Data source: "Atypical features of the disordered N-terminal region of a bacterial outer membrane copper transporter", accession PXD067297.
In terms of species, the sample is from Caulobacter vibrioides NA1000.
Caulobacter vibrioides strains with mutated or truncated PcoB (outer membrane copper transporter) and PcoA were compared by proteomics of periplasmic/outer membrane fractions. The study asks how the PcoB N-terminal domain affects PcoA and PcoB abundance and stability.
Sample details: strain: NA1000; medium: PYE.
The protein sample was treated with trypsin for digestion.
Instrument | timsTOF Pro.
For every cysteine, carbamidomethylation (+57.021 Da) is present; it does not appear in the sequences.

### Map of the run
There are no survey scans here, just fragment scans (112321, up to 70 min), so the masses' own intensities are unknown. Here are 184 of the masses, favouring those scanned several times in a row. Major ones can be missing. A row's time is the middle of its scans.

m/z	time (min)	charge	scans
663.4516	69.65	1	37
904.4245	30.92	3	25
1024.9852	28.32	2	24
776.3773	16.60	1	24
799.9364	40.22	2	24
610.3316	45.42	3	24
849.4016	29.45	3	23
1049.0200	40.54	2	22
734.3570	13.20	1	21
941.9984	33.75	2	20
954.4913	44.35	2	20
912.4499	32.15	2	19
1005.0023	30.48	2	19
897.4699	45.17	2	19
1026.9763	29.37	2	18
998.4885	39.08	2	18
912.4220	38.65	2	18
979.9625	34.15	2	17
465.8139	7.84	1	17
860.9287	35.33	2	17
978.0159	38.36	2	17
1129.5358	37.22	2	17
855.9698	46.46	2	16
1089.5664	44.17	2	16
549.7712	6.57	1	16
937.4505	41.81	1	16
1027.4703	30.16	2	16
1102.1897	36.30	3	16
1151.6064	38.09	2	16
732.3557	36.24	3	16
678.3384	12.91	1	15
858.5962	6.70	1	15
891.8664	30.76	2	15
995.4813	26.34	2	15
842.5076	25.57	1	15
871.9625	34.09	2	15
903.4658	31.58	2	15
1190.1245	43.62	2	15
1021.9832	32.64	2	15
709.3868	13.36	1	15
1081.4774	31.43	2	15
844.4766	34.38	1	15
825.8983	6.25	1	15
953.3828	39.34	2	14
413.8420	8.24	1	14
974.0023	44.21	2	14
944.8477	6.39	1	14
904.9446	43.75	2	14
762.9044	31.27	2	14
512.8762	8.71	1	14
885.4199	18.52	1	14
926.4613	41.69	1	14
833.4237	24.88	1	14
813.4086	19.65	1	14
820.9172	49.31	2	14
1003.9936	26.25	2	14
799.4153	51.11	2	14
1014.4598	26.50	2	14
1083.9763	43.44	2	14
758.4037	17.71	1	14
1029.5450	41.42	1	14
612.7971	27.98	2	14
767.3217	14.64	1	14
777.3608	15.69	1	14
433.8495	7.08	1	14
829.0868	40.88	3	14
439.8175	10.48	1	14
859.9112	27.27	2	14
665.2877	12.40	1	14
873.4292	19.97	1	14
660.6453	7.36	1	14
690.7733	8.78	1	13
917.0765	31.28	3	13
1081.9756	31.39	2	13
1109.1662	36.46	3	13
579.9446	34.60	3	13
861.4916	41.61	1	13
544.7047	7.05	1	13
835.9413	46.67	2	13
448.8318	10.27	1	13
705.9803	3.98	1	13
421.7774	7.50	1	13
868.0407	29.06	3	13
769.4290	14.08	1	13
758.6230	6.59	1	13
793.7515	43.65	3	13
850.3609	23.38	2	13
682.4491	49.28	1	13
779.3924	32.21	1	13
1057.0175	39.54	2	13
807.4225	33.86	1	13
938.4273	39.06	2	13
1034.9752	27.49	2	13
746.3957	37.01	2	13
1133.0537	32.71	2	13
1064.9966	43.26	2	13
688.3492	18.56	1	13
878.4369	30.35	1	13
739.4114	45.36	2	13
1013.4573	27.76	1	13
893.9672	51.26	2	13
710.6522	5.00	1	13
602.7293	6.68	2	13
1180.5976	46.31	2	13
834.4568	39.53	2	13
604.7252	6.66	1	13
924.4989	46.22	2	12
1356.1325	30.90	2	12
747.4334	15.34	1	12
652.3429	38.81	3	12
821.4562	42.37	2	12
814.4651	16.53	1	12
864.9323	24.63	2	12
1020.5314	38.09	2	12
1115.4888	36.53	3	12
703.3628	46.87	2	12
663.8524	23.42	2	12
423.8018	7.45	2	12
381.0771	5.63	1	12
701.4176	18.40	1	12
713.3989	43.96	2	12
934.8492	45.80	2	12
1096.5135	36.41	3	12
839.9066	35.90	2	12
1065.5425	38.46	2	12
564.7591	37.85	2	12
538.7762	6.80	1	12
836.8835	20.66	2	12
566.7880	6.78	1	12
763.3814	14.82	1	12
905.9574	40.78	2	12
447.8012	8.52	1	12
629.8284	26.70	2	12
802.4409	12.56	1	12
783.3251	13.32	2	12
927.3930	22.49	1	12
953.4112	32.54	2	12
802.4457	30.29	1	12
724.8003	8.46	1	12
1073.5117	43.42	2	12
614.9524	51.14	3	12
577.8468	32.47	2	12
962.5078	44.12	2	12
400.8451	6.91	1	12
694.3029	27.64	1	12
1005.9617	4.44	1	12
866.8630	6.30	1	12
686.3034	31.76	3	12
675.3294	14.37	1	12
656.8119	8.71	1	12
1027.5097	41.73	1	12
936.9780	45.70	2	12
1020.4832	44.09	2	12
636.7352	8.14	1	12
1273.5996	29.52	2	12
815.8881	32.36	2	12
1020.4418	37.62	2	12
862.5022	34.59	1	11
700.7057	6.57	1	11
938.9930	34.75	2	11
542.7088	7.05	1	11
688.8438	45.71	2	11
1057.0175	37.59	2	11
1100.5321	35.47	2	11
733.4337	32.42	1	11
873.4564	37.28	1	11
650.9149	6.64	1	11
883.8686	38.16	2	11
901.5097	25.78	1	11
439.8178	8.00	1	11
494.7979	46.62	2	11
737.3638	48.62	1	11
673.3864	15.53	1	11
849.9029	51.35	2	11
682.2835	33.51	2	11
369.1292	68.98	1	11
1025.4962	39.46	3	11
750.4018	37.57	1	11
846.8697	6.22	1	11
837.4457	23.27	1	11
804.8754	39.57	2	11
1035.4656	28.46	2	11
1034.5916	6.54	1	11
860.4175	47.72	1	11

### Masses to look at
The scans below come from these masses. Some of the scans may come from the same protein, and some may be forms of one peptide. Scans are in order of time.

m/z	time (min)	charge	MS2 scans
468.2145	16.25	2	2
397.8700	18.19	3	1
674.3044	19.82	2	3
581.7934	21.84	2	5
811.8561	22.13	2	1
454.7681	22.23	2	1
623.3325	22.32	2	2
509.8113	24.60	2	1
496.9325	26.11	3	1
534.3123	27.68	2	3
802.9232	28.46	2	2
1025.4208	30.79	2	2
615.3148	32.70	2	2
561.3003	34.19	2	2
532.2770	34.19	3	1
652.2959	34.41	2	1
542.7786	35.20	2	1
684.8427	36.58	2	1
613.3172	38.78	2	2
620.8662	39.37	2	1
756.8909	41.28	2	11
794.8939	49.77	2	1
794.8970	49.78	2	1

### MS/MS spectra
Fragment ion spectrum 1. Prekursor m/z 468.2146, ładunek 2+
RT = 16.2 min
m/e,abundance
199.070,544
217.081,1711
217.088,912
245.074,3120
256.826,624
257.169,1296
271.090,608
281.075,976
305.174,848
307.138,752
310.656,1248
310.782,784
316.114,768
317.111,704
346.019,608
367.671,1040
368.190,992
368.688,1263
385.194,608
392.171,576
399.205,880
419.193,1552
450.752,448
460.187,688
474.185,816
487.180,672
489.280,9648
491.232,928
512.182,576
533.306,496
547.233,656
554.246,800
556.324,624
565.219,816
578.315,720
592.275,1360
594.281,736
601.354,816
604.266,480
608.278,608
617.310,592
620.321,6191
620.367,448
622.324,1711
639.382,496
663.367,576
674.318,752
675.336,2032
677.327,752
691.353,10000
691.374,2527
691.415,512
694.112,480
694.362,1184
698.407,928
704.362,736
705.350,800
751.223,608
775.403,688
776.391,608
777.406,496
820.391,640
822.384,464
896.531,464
Peak annotations: 691.35 (y6), 489.28 (y4), 620.32 (y5), 245.07 (b2), 217.08 (a2), 316.11 (b3), 674.32 (y6-NH3), 820.39 (y7)
Peptide matches: {"DQ[Deamidated]AMSQVR": 0.95}

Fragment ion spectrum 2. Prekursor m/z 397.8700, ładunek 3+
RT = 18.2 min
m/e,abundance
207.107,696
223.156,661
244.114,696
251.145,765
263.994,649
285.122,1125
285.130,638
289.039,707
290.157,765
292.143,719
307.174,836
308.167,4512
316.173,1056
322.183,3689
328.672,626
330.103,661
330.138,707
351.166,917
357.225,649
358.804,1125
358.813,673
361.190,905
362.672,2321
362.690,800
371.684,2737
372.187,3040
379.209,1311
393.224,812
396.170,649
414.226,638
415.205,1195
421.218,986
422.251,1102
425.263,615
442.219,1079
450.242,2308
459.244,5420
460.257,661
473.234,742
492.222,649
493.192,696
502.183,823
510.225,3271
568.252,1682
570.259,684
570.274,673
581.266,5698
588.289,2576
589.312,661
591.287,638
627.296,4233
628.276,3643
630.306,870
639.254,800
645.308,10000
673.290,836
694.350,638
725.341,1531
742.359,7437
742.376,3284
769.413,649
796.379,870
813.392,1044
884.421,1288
Peak annotations: 645.31 (y5), 742.36 (y6), 459.24 (y3), 308.17 (b3), 627.30 (y5-H2O), 322.18 (y2), 628.28 (y5-NH3), 371.68 (y6^2), 588.29 (y4), 362.67 (y6-H2O^2), 450.24 (b5), 568.25 (int. PGEHF), 725.34 (y6-NH3), 379.21 (b4), 884.42 (y8), 422.25 (a5), 442.22 (y3-NH3), 813.39 (y7), 361.19 (b4-H2O), 796.38 (y7-NH3), 393.22 (int. HLAA), 290.16 (b3-H2O), 570.27 (y4-H2O)
Peptide matches: {"GHLAAPGEHFR": 0.99}

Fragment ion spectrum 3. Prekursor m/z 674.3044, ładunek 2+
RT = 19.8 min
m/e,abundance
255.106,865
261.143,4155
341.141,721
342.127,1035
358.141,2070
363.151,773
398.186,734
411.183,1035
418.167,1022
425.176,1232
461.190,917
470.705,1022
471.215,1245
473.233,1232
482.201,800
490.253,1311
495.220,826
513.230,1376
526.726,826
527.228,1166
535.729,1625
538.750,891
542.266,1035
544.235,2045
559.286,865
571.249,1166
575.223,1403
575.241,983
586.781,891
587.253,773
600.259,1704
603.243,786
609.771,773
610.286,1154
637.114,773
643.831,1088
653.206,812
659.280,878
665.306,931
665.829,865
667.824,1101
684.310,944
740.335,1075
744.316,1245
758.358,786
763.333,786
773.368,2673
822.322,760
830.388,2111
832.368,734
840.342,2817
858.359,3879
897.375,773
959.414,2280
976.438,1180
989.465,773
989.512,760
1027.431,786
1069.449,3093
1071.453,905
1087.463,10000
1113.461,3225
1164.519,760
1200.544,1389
Peak annotations: 1087.46 (b13), 261.14 (y2), 858.36 (b11), 1069.45 (b13-H2O), 840.34 (b11-H2O), 773.37 (y7), 959.41 (b12), 830.39 (y8), 1200.54 (b14), 513.23 (int. PGETQ), 490.25 (y4), 575.24 (b8), 665.31 (prec-H2O^2), 255.11 (b4-H2O)
Peptide matches: {"GGTGSTGGPGETQIE": 0.90}

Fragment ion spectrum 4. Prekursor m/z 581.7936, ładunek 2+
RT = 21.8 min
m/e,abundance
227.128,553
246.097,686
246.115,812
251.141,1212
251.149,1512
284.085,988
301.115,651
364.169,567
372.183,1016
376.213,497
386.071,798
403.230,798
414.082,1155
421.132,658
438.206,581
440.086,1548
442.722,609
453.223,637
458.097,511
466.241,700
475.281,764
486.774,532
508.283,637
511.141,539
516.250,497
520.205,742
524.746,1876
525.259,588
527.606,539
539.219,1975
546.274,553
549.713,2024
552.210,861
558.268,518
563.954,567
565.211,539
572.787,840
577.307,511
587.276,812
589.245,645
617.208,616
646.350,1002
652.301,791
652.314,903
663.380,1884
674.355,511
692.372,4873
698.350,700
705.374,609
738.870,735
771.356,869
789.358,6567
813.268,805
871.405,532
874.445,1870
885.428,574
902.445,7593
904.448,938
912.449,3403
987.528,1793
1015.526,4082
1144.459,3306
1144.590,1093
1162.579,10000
Peak annotations: 1162.58 (prec), 902.45 (b8), 789.36 (b7), 1015.53 (b9), 912.45 (y8), 874.45 (a8), 987.53 (a9), 251.15 (b2), 771.36 (b7-H2O), 572.79 (prec-H2O^2), 466.24 (b4), 442.72 (b8-H2O^2), 525.26 (y9^2), 885.43 (b8-NH3), 516.25 (y9-H2O^2)
Peptide matches: {"LHSQHADLLE": 0.99}

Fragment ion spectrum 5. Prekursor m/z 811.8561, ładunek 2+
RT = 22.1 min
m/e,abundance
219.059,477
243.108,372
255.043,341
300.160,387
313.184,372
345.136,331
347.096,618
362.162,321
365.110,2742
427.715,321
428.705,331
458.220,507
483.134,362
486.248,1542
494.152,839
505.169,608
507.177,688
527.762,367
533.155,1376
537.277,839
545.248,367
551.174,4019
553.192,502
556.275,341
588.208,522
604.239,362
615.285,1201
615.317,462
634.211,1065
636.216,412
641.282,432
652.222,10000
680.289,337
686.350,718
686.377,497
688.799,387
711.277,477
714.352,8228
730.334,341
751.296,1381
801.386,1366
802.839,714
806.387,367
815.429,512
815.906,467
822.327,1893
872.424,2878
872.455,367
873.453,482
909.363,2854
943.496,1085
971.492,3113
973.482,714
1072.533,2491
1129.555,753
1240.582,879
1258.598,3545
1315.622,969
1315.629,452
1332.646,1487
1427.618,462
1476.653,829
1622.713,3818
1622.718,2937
Peak annotations: 652.22 (y6), 714.35 (b7), 551.17 (y5), 1622.71 (prec), 1258.60 (b13), 971.49 (b10), 872.42 (b9), 909.36 (y9), 365.11 (y3), 1072.53 (b11), 822.33 (y8), 486.25 (b10^2), 751.30 (y7), 801.39 (b8), 615.29 (b6), 943.50 (a10), 634.21 (y6-H2O), 1315.62 (b14), 1240.58 (b13-H2O), 494.15 (y4), 1129.56 (b12), 802.84 (prec-H2O^2), 347.10 (y3-H2O), 527.76 (b11-H2O^2), 556.28 (b12-H2O^2), 427.72 (b9-H2O^2)
Peptide matches: {"RNDASAVSAVTGEGCE": 0.99}

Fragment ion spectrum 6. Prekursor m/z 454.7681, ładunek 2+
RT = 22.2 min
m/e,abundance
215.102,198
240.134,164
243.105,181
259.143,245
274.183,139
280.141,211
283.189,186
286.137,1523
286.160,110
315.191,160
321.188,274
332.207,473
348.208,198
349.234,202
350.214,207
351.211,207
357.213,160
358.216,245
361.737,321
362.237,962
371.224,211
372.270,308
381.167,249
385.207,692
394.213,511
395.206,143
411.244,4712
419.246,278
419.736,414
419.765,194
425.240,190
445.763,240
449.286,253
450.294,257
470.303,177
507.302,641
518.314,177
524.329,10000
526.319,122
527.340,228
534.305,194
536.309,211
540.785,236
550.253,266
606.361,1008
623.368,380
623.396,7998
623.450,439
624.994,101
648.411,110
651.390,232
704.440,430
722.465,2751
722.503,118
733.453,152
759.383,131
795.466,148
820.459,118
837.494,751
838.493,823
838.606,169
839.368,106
Peak annotations: 524.33 (y4), 623.40 (y5), 411.24 (y3), 722.47 (y6), 286.14 (b3), 606.36 (y5-NH3), 837.49 (y7), 385.21 (b4), 507.30 (y4-NH3), 394.21 (y3-NH3), 361.74 (y6^2), 419.25 (y7^2), 449.29 (int. VVLH), 445.76 (prec-H2O^2), 350.21 (int. VLH), 215.10 (int. DV), 357.21 (a4), 274.18 (y2), 820.46 (y7-NH3)
Peptide matches: {"ADVVLHVR": 0.99}

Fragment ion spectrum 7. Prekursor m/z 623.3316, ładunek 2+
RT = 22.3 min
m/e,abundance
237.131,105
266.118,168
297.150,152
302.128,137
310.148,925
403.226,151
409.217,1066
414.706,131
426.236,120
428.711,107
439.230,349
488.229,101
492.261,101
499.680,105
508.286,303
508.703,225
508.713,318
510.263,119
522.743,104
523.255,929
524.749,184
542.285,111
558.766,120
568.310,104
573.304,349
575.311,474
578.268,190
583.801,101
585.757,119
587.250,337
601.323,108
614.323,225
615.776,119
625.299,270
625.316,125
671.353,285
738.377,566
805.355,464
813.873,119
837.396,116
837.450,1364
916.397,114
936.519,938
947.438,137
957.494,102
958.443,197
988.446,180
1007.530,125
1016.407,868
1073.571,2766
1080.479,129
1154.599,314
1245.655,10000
Peak annotations: 1245.66 (prec), 1073.57 (y9), 837.45 (y7), 409.22 (b4), 936.52 (y8), 310.15 (b3), 738.38 (y6), 575.31 (y5), 508.29 (b5), 671.35 (b6), 614.32 (prec-H2O^2), 403.23 (y3)
Peptide matches: {"TAHVVYTAIDR": 0.99}

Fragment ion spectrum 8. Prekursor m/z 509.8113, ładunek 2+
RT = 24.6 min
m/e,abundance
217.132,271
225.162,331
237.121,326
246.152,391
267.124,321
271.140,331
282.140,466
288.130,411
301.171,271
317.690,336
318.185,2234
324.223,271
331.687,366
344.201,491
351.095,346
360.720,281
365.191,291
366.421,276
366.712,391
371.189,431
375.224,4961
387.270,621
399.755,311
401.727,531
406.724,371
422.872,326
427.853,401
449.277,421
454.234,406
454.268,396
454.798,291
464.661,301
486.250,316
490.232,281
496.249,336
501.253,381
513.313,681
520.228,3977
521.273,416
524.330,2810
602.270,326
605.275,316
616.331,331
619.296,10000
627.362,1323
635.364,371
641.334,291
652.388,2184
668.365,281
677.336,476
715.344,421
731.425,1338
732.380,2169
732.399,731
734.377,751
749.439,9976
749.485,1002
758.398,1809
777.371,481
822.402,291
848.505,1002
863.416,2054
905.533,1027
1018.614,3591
Peak annotations: 749.44 (y6), 375.22 (y6^2), 1018.61 (prec), 524.33 (y4), 318.19 (y5-NH3^2), 652.39 (y5), 731.43 (b7), 905.53 (y8), 848.51 (y7), 387.27 (y3), 366.71 (y6-NH3^2), 635.36 (y5-NH3), 365.19 (int. QHV)
Peptide matches: {"LGVPQHVLR": 0.99}

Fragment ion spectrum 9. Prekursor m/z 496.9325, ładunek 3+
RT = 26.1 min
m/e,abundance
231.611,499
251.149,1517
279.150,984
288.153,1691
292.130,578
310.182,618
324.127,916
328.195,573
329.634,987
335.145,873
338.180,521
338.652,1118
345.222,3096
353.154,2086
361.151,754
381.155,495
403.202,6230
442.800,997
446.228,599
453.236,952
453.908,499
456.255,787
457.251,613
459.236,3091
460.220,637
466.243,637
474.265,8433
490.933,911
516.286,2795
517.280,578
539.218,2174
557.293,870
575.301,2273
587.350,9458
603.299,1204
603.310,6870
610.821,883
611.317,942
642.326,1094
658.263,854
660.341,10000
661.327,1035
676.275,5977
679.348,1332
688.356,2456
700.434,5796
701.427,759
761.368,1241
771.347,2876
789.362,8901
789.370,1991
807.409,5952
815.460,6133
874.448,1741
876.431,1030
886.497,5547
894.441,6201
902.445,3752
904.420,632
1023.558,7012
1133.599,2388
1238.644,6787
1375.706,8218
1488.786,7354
Relative to scan 4, the neutral mass is about 326.20 Da heavier. Recurring here: scan 4's b2, b4, b7 and b8. Moved by the same mass, divided by the ion's charge: that scan's y8 to 1238.64 (y11 here), y9^2 to 688.36 (y12^2 here).
Peak annotations: 587.35 (y5), 789.36 (b7), 474.27 (y4), 1375.71 (y12), 1488.79 (prec), 1023.56 (y9), 1238.64 (y11), 815.46 (y7), 700.43 (y6), 886.50 (y8), 902.45 (b8), 345.22 (y3), 459.24 (y12^3), 771.35 (b7-H2O), 688.36 (y12^2), 1133.60 (y10-H2O), 575.30 (a5), 353.15 (int. HSQ), 874.45 (a8), 251.15 (b2), 679.35 (y12-H2O^2), 761.37 (a7), 603.30 (b5), 611.32 (y11-NH3^2), 324.13 (int. HAD), 490.93 (prec-H2O^3), 610.82 (y11-H2O^2), 335.15 (int. HSQ-H2O), 456.26 (y4-H2O), 466.24 (b4), 328.20 (y3-NH3), 338.18 (b3)
Peptide matches: {"LHSQHADLLEGIR": 0.99}
Likely co-fragmented peptide: VSFGSIGGGGR, 2+, precursor 497.26. Ions: 403.20 (y5), 516.29 (y6), 660.34 (y8), 807.41 (y9), 894.44 (y10)

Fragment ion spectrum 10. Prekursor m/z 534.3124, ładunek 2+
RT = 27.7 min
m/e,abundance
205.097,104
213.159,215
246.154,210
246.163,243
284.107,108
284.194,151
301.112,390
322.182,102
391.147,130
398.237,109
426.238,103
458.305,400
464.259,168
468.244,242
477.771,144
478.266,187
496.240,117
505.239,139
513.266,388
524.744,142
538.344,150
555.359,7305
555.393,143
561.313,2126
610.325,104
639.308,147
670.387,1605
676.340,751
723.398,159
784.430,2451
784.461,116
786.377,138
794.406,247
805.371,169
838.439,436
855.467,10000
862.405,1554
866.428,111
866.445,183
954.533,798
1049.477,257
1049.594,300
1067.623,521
Peak annotations: 855.47 (y8), 555.36 (y5), 784.43 (y7), 670.39 (y6), 954.53 (y9), 1067.62 (prec), 838.44 (y8-NH3), 458.31 (y4), 301.11 (int. AND), 513.27 (b5), 213.16 (b2), 246.15 (y2), 723.40 (b7), 284.19 (b3), 477.77 (y9^2), 496.24 (b5-NH3), 398.24 (b4), 610.33 (b6)
Peptide matches: {"LVANDPLVAR": 0.99}

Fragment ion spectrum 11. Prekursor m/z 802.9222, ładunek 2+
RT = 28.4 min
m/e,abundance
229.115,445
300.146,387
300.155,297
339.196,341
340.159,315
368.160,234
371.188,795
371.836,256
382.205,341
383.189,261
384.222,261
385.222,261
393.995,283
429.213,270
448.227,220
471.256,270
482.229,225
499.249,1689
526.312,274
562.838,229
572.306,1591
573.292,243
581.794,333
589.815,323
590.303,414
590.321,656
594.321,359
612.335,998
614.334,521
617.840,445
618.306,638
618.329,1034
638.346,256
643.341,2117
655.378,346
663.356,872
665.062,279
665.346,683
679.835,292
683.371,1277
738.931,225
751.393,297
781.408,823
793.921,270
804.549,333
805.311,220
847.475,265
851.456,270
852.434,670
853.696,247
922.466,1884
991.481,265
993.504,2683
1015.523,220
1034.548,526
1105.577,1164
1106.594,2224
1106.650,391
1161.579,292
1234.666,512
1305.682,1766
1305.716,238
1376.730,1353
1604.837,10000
Peak annotations: 1604.84 (prec), 993.50 (y11), 1106.59 (y12), 643.34 (y7), 922.47 (y10), 1305.68 (y15), 499.25 (b6), 572.31 (y6), 1376.73 (y16), 683.37 (b8), 612.34 (b7), 663.36 (b16-H2O^2), 371.19 (b4), 1234.67 (y14), 229.12 (b2), 617.84 (y14^2), 594.32 (b7-H2O), 655.38 (a8), 300.16 (b3), 471.26 (a6), 793.92 (prec-H2O^2), 1015.52 (b12-H2O)
Peptide matches: {"DLAAGALAAAHAPAAADK": 0.90}

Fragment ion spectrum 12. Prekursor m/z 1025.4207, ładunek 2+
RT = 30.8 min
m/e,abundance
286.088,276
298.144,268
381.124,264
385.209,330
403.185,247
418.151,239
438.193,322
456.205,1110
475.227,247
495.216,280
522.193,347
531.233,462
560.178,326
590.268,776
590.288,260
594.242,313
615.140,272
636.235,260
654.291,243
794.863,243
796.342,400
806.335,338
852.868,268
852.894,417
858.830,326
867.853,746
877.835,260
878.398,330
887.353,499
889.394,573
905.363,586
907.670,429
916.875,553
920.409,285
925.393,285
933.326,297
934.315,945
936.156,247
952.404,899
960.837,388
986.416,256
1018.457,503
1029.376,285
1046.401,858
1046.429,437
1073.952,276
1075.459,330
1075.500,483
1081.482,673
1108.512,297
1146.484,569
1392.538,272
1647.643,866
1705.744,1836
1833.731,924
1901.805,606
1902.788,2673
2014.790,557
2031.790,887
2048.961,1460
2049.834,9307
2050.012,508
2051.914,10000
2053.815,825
Peak annotations: 2049.83 (prec), 1902.79 (b18), 456.21 (b5-H2O), 1647.64 (y15), 1046.40 (y9), 867.85 (y16^2), 905.36 (b9), 887.35 (b9-H2O), 531.23 (b6), 522.19 (y5), 858.83 (y16-H2O^2), 933.33 (y8), 1029.38 (y9-NH3), 298.14 (b3-H2O), 636.24 (y6), 986.42 (b10-H2O), 403.19 (b4)
Peptide matches: {"DSLSAGCDVVLHCNGDMAE": 0.99}

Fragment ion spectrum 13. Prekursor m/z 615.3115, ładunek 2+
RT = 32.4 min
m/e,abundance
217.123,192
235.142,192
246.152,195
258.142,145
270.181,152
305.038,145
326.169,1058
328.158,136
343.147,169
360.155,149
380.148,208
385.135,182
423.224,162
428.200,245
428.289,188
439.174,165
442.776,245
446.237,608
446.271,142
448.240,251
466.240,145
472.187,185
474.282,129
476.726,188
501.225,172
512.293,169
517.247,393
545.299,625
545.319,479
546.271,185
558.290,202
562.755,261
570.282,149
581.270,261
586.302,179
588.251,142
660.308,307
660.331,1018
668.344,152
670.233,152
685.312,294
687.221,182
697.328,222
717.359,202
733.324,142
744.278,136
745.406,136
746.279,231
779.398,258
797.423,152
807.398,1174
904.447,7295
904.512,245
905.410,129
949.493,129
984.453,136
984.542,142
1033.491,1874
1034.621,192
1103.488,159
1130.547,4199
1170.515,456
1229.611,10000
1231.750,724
Peak annotations: 1229.61 (prec), 904.45 (y8), 1130.55 (y10), 1033.49 (y9), 807.40 (y7), 326.17 (b3), 660.33 (y6), 545.30 (y5), 446.24 (y4), 517.25 (y9^2), 685.31 (b6), 246.15 (y2), 423.22 (b4), 360.16 (int. PFD), 570.28 (b5), 984.45 (b9)
Peptide matches: {"VPEPFDVAEAR": 0.99}

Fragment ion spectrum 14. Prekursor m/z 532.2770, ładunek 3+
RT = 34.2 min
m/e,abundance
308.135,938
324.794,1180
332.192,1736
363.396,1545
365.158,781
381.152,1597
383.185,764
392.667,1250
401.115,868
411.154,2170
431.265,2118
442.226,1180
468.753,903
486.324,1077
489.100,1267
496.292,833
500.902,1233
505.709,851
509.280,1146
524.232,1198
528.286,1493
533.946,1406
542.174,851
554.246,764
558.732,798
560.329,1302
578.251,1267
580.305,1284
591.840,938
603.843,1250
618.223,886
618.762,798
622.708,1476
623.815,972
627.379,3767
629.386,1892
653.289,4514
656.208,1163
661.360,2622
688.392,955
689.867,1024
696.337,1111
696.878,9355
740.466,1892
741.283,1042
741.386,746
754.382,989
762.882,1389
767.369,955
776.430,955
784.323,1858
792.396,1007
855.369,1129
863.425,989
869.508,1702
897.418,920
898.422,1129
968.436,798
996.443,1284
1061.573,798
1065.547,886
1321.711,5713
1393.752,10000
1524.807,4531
Peak annotations: 696.88 (y13^2), 1321.71 (y12), 627.38 (y6), 661.36 (y12^2), 431.27 (y4), 740.47 (y7), 332.19 (y3), 869.51 (y8), 560.33 (y10^2), 603.84 (y11^2), 855.37 (b8)
Peptide matches: {"AMADSHLELPVVNAK": 0.99}

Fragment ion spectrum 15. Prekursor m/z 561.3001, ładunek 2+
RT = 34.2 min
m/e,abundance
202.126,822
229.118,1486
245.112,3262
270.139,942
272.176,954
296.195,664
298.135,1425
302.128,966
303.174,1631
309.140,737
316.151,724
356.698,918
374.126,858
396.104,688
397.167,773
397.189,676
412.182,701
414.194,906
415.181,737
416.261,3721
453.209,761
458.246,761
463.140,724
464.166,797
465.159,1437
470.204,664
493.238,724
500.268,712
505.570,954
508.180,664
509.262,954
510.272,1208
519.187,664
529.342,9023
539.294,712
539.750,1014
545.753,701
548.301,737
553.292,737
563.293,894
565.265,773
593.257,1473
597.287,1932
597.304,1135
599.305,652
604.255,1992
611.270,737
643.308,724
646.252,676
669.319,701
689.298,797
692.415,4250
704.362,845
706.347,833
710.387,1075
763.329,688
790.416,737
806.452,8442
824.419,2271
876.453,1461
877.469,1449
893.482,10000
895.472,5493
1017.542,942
Peak annotations: 893.48 (y7), 529.34 (y4), 806.45 (y6), 692.42 (y5), 416.26 (y3), 303.17 (y2), 229.12 (b2), 593.26 (b5), 876.45 (y7-NH3), 298.14 (b3-H2O), 706.35 (b6), 565.27 (a5), 316.15 (b3), 412.18 (b4-H2O)
Peptide matches: {"DISNYILQR": 0.99}

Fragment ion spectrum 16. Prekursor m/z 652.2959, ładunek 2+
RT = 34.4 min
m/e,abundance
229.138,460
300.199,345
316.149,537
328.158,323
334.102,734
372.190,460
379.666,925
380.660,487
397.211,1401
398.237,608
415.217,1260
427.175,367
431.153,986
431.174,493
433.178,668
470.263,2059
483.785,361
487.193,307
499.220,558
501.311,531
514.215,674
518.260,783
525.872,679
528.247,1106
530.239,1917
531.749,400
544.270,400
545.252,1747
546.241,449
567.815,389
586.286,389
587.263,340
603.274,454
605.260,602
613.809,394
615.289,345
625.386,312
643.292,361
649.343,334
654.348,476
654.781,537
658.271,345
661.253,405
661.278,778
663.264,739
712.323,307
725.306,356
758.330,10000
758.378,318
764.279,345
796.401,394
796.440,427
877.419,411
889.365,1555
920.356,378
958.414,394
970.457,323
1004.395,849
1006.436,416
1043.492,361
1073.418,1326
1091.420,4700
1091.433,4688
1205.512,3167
Peak annotations: 758.33 (y7), 1091.43 (y10), 530.24 (y5), 889.37 (y8), 397.21 (b4-H2O), 1073.42 (y10-H2O), 415.22 (b4), 528.25 (b5-H2O), 379.67 (y7^2), 1004.40 (y9), 661.28 (y6), 316.15 (int. LSD), 431.17 (int. MPMA), 958.41 (b9-H2O), 643.29 (prec-H2O^2), 328.16 (y3)
Peptide matches: {"VLSDMPMAMTAH": 0.99}

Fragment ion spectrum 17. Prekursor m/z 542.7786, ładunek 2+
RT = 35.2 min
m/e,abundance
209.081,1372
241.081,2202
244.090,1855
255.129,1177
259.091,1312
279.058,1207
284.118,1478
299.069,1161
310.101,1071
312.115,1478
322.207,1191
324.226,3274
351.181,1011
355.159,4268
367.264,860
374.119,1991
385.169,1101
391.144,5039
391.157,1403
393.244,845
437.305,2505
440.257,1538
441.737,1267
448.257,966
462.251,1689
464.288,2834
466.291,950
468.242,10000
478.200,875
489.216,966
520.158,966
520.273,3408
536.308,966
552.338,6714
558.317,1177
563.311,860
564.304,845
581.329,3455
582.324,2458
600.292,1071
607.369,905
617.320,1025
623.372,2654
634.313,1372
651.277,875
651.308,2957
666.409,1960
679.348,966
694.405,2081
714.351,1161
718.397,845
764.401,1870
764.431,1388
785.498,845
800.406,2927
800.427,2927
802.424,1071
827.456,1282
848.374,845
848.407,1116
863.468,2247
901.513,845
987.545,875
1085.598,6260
Peak annotations: 468.24 (b5), 552.34 (int. PILID), 391.14 (y3), 355.16 (b4), 581.33 (b6), 324.23 (int. PIL), 694.41 (b7), 374.12 (y3-NH3), 259.09 (y2-NH3), 827.46 (y7), 600.29 (y5-NH3), 617.32 (y5), 563.31 (b6-H2O)
Peptide matches: {"ADAPILIDQE": 0.98}

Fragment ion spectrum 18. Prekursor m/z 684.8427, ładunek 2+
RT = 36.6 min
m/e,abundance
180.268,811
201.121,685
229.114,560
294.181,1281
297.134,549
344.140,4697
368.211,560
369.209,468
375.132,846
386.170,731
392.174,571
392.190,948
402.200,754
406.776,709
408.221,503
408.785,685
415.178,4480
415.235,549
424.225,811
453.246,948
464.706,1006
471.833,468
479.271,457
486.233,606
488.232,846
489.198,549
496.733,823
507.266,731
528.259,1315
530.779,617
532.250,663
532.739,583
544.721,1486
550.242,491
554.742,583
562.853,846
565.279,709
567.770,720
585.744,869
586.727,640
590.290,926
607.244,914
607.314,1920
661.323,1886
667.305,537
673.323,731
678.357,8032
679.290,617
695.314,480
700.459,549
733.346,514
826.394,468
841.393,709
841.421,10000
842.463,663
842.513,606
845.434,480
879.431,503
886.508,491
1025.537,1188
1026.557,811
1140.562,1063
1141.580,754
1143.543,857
Peak annotations: 841.42 (y7), 678.36 (y6), 344.14 (b3), 415.18 (b4), 607.31 (y5), 661.32 (y6-NH3), 528.26 (b5), 294.18 (y2), 1025.54 (y9), 1140.56 (y10), 590.29 (y5-NH3), 673.32 (b6-H2O), 201.12 (a2), 229.11 (b2), 408.22 (y3)
Peptide matches: {"DIDALYAQANFK": 0.99}

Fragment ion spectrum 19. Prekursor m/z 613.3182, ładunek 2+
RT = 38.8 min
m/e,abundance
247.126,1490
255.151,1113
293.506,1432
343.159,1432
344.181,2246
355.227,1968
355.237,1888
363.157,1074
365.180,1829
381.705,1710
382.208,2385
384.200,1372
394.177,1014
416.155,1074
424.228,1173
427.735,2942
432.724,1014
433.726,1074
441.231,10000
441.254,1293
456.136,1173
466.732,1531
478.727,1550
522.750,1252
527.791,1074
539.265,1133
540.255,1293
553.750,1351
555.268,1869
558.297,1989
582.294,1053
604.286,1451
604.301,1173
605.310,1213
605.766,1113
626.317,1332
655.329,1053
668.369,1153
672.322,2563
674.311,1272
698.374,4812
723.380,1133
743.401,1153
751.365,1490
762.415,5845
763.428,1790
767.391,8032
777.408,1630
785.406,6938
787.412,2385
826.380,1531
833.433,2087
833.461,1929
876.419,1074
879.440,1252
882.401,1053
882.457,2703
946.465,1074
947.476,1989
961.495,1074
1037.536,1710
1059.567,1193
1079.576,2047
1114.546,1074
Peak annotations: 441.23 (y4), 767.39 (b8-H2O), 785.41 (b8), 698.37 (b7), 882.46 (b9), 344.18 (y3), 355.24 (b4), 247.13 (y2), 961.50 (b10-H2O)
Peptide matches: {"IAGLIDDSPPVE": 0.80, "none of these": 0.20}

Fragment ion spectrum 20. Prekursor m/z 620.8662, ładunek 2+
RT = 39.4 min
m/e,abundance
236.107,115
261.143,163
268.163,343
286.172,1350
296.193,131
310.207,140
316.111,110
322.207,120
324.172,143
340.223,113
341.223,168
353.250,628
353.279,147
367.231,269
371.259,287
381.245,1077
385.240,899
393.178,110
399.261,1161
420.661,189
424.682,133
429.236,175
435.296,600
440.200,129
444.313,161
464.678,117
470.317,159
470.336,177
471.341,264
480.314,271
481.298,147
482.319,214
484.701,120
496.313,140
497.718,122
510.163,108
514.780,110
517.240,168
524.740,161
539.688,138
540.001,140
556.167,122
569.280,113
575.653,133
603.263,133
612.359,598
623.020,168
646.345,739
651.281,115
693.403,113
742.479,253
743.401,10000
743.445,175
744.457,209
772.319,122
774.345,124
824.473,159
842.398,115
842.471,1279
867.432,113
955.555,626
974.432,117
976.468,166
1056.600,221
Peak annotations: 743.40 (y7), 286.17 (b3), 842.47 (y8), 399.26 (b4), 381.25 (b4-H2O), 646.35 (y6), 955.56 (y9), 612.36 (prec-NH3^2), 268.16 (b3-H2O), 480.31 (b5-H2O), 367.23 (int. IVPG), 1056.60 (y10), 824.47 (y8-H2O)
Peptide matches: {"ALTIVPGVTVDR": 0.90}

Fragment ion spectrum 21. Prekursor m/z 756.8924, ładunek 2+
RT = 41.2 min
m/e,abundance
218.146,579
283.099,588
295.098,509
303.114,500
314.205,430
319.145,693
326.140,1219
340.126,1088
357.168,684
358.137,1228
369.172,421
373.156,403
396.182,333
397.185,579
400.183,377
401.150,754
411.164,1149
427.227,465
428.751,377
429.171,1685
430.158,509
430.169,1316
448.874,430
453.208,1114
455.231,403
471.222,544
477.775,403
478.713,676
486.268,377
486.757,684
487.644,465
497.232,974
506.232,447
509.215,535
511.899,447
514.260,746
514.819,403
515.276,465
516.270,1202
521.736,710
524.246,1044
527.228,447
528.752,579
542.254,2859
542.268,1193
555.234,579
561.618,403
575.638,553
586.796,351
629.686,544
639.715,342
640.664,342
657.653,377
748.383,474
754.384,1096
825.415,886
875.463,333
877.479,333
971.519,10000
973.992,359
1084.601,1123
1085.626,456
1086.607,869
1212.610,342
Peak annotations: 971.52 (y10), 542.25 (b5), 429.17 (b4), 411.16 (b4-H2O), 1084.60 (y11), 524.25 (b5-H2O), 514.26 (a5), 218.15 (y2), 748.38 (prec-NH3^2), 486.27 (y10^2)
Peptide matches: {"GQENLPAGACIIAAK": 0.60, "none of these": 0.40}

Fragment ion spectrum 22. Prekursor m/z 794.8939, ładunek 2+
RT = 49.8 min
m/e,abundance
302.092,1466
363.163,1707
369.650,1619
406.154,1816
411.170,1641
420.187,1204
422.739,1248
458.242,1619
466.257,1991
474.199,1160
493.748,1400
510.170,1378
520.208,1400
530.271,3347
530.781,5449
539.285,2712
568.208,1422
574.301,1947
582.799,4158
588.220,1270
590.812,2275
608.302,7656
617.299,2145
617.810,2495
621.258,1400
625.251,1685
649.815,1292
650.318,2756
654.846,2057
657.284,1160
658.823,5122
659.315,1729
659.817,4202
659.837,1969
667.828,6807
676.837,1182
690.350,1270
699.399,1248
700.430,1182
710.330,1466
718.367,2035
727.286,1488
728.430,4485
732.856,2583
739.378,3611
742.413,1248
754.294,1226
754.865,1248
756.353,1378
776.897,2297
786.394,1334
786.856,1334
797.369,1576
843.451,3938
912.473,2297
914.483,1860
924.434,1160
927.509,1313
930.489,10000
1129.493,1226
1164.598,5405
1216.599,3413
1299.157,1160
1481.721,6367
Peak annotations: 930.49 (b9), 667.83 (b13-H2O^2), 1481.72 (b14-H2O), 1164.60 (b11), 728.43 (b7), 582.80 (b11^2), 843.45 (b8), 530.27 (b10-H2O^2), 539.29 (b10^2), 617.81 (b12-NH3^2), 912.47 (b9-H2O), 617.30 (b12-H2O^2), 659.32 (y6), 786.39 (prec-NH3^2), 676.84 (b13^2)
Peptide matches: {"NTLKSALDSFSSTFA": 0.75, "none of these": 0.25}

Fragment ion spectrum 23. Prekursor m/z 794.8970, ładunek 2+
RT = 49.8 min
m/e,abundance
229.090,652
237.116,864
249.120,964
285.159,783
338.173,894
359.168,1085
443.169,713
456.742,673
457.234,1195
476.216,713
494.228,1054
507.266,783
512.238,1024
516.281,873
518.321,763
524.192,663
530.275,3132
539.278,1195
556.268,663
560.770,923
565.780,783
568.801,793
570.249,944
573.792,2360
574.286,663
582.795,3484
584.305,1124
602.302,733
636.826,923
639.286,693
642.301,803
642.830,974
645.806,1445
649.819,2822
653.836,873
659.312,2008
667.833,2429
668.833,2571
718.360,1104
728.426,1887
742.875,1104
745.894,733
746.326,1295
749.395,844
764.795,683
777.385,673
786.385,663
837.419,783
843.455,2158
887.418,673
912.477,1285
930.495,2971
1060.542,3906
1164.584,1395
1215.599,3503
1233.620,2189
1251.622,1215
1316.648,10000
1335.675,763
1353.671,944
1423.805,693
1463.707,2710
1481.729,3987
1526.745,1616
Peak annotations: 1481.73 (b14-H2O), 1060.54 (b10-NH3), 582.80 (b11^2), 530.28 (b10-H2O^2), 930.50 (b9), 667.83 (b13-H2O^2), 573.79 (b11-H2O^2), 1233.62 (b12-H2O), 843.46 (b8), 659.31 (y6), 728.43 (b7), 1164.58 (b11), 746.33 (y7), 912.48 (b9-H2O), 1251.62 (b12), 457.23 (b9-NH3^2), 539.28 (b10^2), 494.23 (y5-H2O), 512.24 (y5), 338.17 (y3), 456.74 (b9-H2O^2), 574.29 (b11-NH3^2), 786.39 (prec-NH3^2)
Peptide matches: {"NTLKSALDSFSSTFA": 0.80, "none of these": 0.20}

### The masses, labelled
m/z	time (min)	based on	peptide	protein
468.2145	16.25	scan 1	DQ[Deamidated]AMSQVR	atpF
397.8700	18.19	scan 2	GHLAAPGEHFR	1-acyl-sn-glycerol-3-phosphate acyltransferase (A0A290MIK5)
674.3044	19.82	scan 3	GGTGSTGGPGETQIE	hflX
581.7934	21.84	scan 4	LHSQHADLLE	atpA
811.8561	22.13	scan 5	RNDASAVSAVTGEGCE	hflX
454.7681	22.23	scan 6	ADVVLHVR	hflX
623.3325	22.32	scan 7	TAHVVYTAIDR	beta-N-acetylhexosaminidase (A0A0H3C9G9)
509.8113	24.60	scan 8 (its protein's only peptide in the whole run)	LGVPQHVLR	MerR-family transcriptional regulator (A0A0H3C832) (rests on one peptide)
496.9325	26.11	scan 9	LHSQHADLLEGIR	atpA
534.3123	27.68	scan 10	LVANDPLVAR	beta-N-acetylhexosaminidase (A0A0H3C9G9)
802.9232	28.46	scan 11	DLAAGALAAAHAPAAADK	NADH-ubiquinone oxidoreductase (A0A0H3CF78)
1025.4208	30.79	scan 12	DSLSAGCDVVLHCNGDMAE	beta-N-acetylhexosaminidase (A0A0H3C9G9)
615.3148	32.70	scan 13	VPEPFDVAEAR	beta-N-acetylhexosaminidase (A0A0H3C9G9)
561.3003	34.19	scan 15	DISNYILQR	nagA
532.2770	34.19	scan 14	AMADSHLELPVVNAK	beta-N-acetylhexosaminidase (A0A0H3C9G9)
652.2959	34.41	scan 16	VLSDMPMAMTAH	beta-N-acetylhexosaminidase (A0A0H3C9G9)
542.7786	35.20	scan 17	ADAPILIDQE	beta-N-acetylhexosaminidase (A0A0H3C9G9)
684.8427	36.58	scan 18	DIDALYAQANFK	nagA
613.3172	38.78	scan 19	IAGLIDDSPPVE (uncertain)	hflX, if the peptide is right
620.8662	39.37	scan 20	ALTIVPGVTVDR	nagA
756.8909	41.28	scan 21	GQENLPAGACIIAAK (uncertain)	1-acyl-sn-glycerol-3-phosphate acyltransferase (A0A290MIK5), if the peptide is right
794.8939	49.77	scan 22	NTLKSALDSFSSTFA (uncertain)	atpA, if the peptide is right
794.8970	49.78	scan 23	NTLKSALDSFSSTFA (uncertain)	atpA, if the peptide is right

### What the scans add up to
- Scans 3, 5 and 6: 3 peptides of GTPase HflX (hflX, A0A0H3C7H6). These scans cover residues 163-177, 293-300 and 355-370 of its 446 residues. Scan 19 may belong here too.
- Scans 4 and 9: 2 peptides of ATP synthase subunit alpha (atpA, B8H5I2). These scans cover residues 473-485 of its 510 residues. Scans 22 and 23 may belong here too.
- Scans 7, 10, 12, 13, 14, 16 and 17: 7 peptides of beta-N-acetylhexosaminidase (CCNA_02085, A0A0H3C9G9). These scans cover residues 63-72, 96-105, 184-198, 212-231, 276-294 and 323-333 of its 345 residues.
- Scans 15, 18 and 20: 3 peptides of N-acetyl-glucosamine/N-acetyl-chitin oligosaccharide outer membrane transporter nagA (nagA, A0A0H3C6W8). These scans cover residues 78-89, 573-584 and 714-722 of its 889 residues.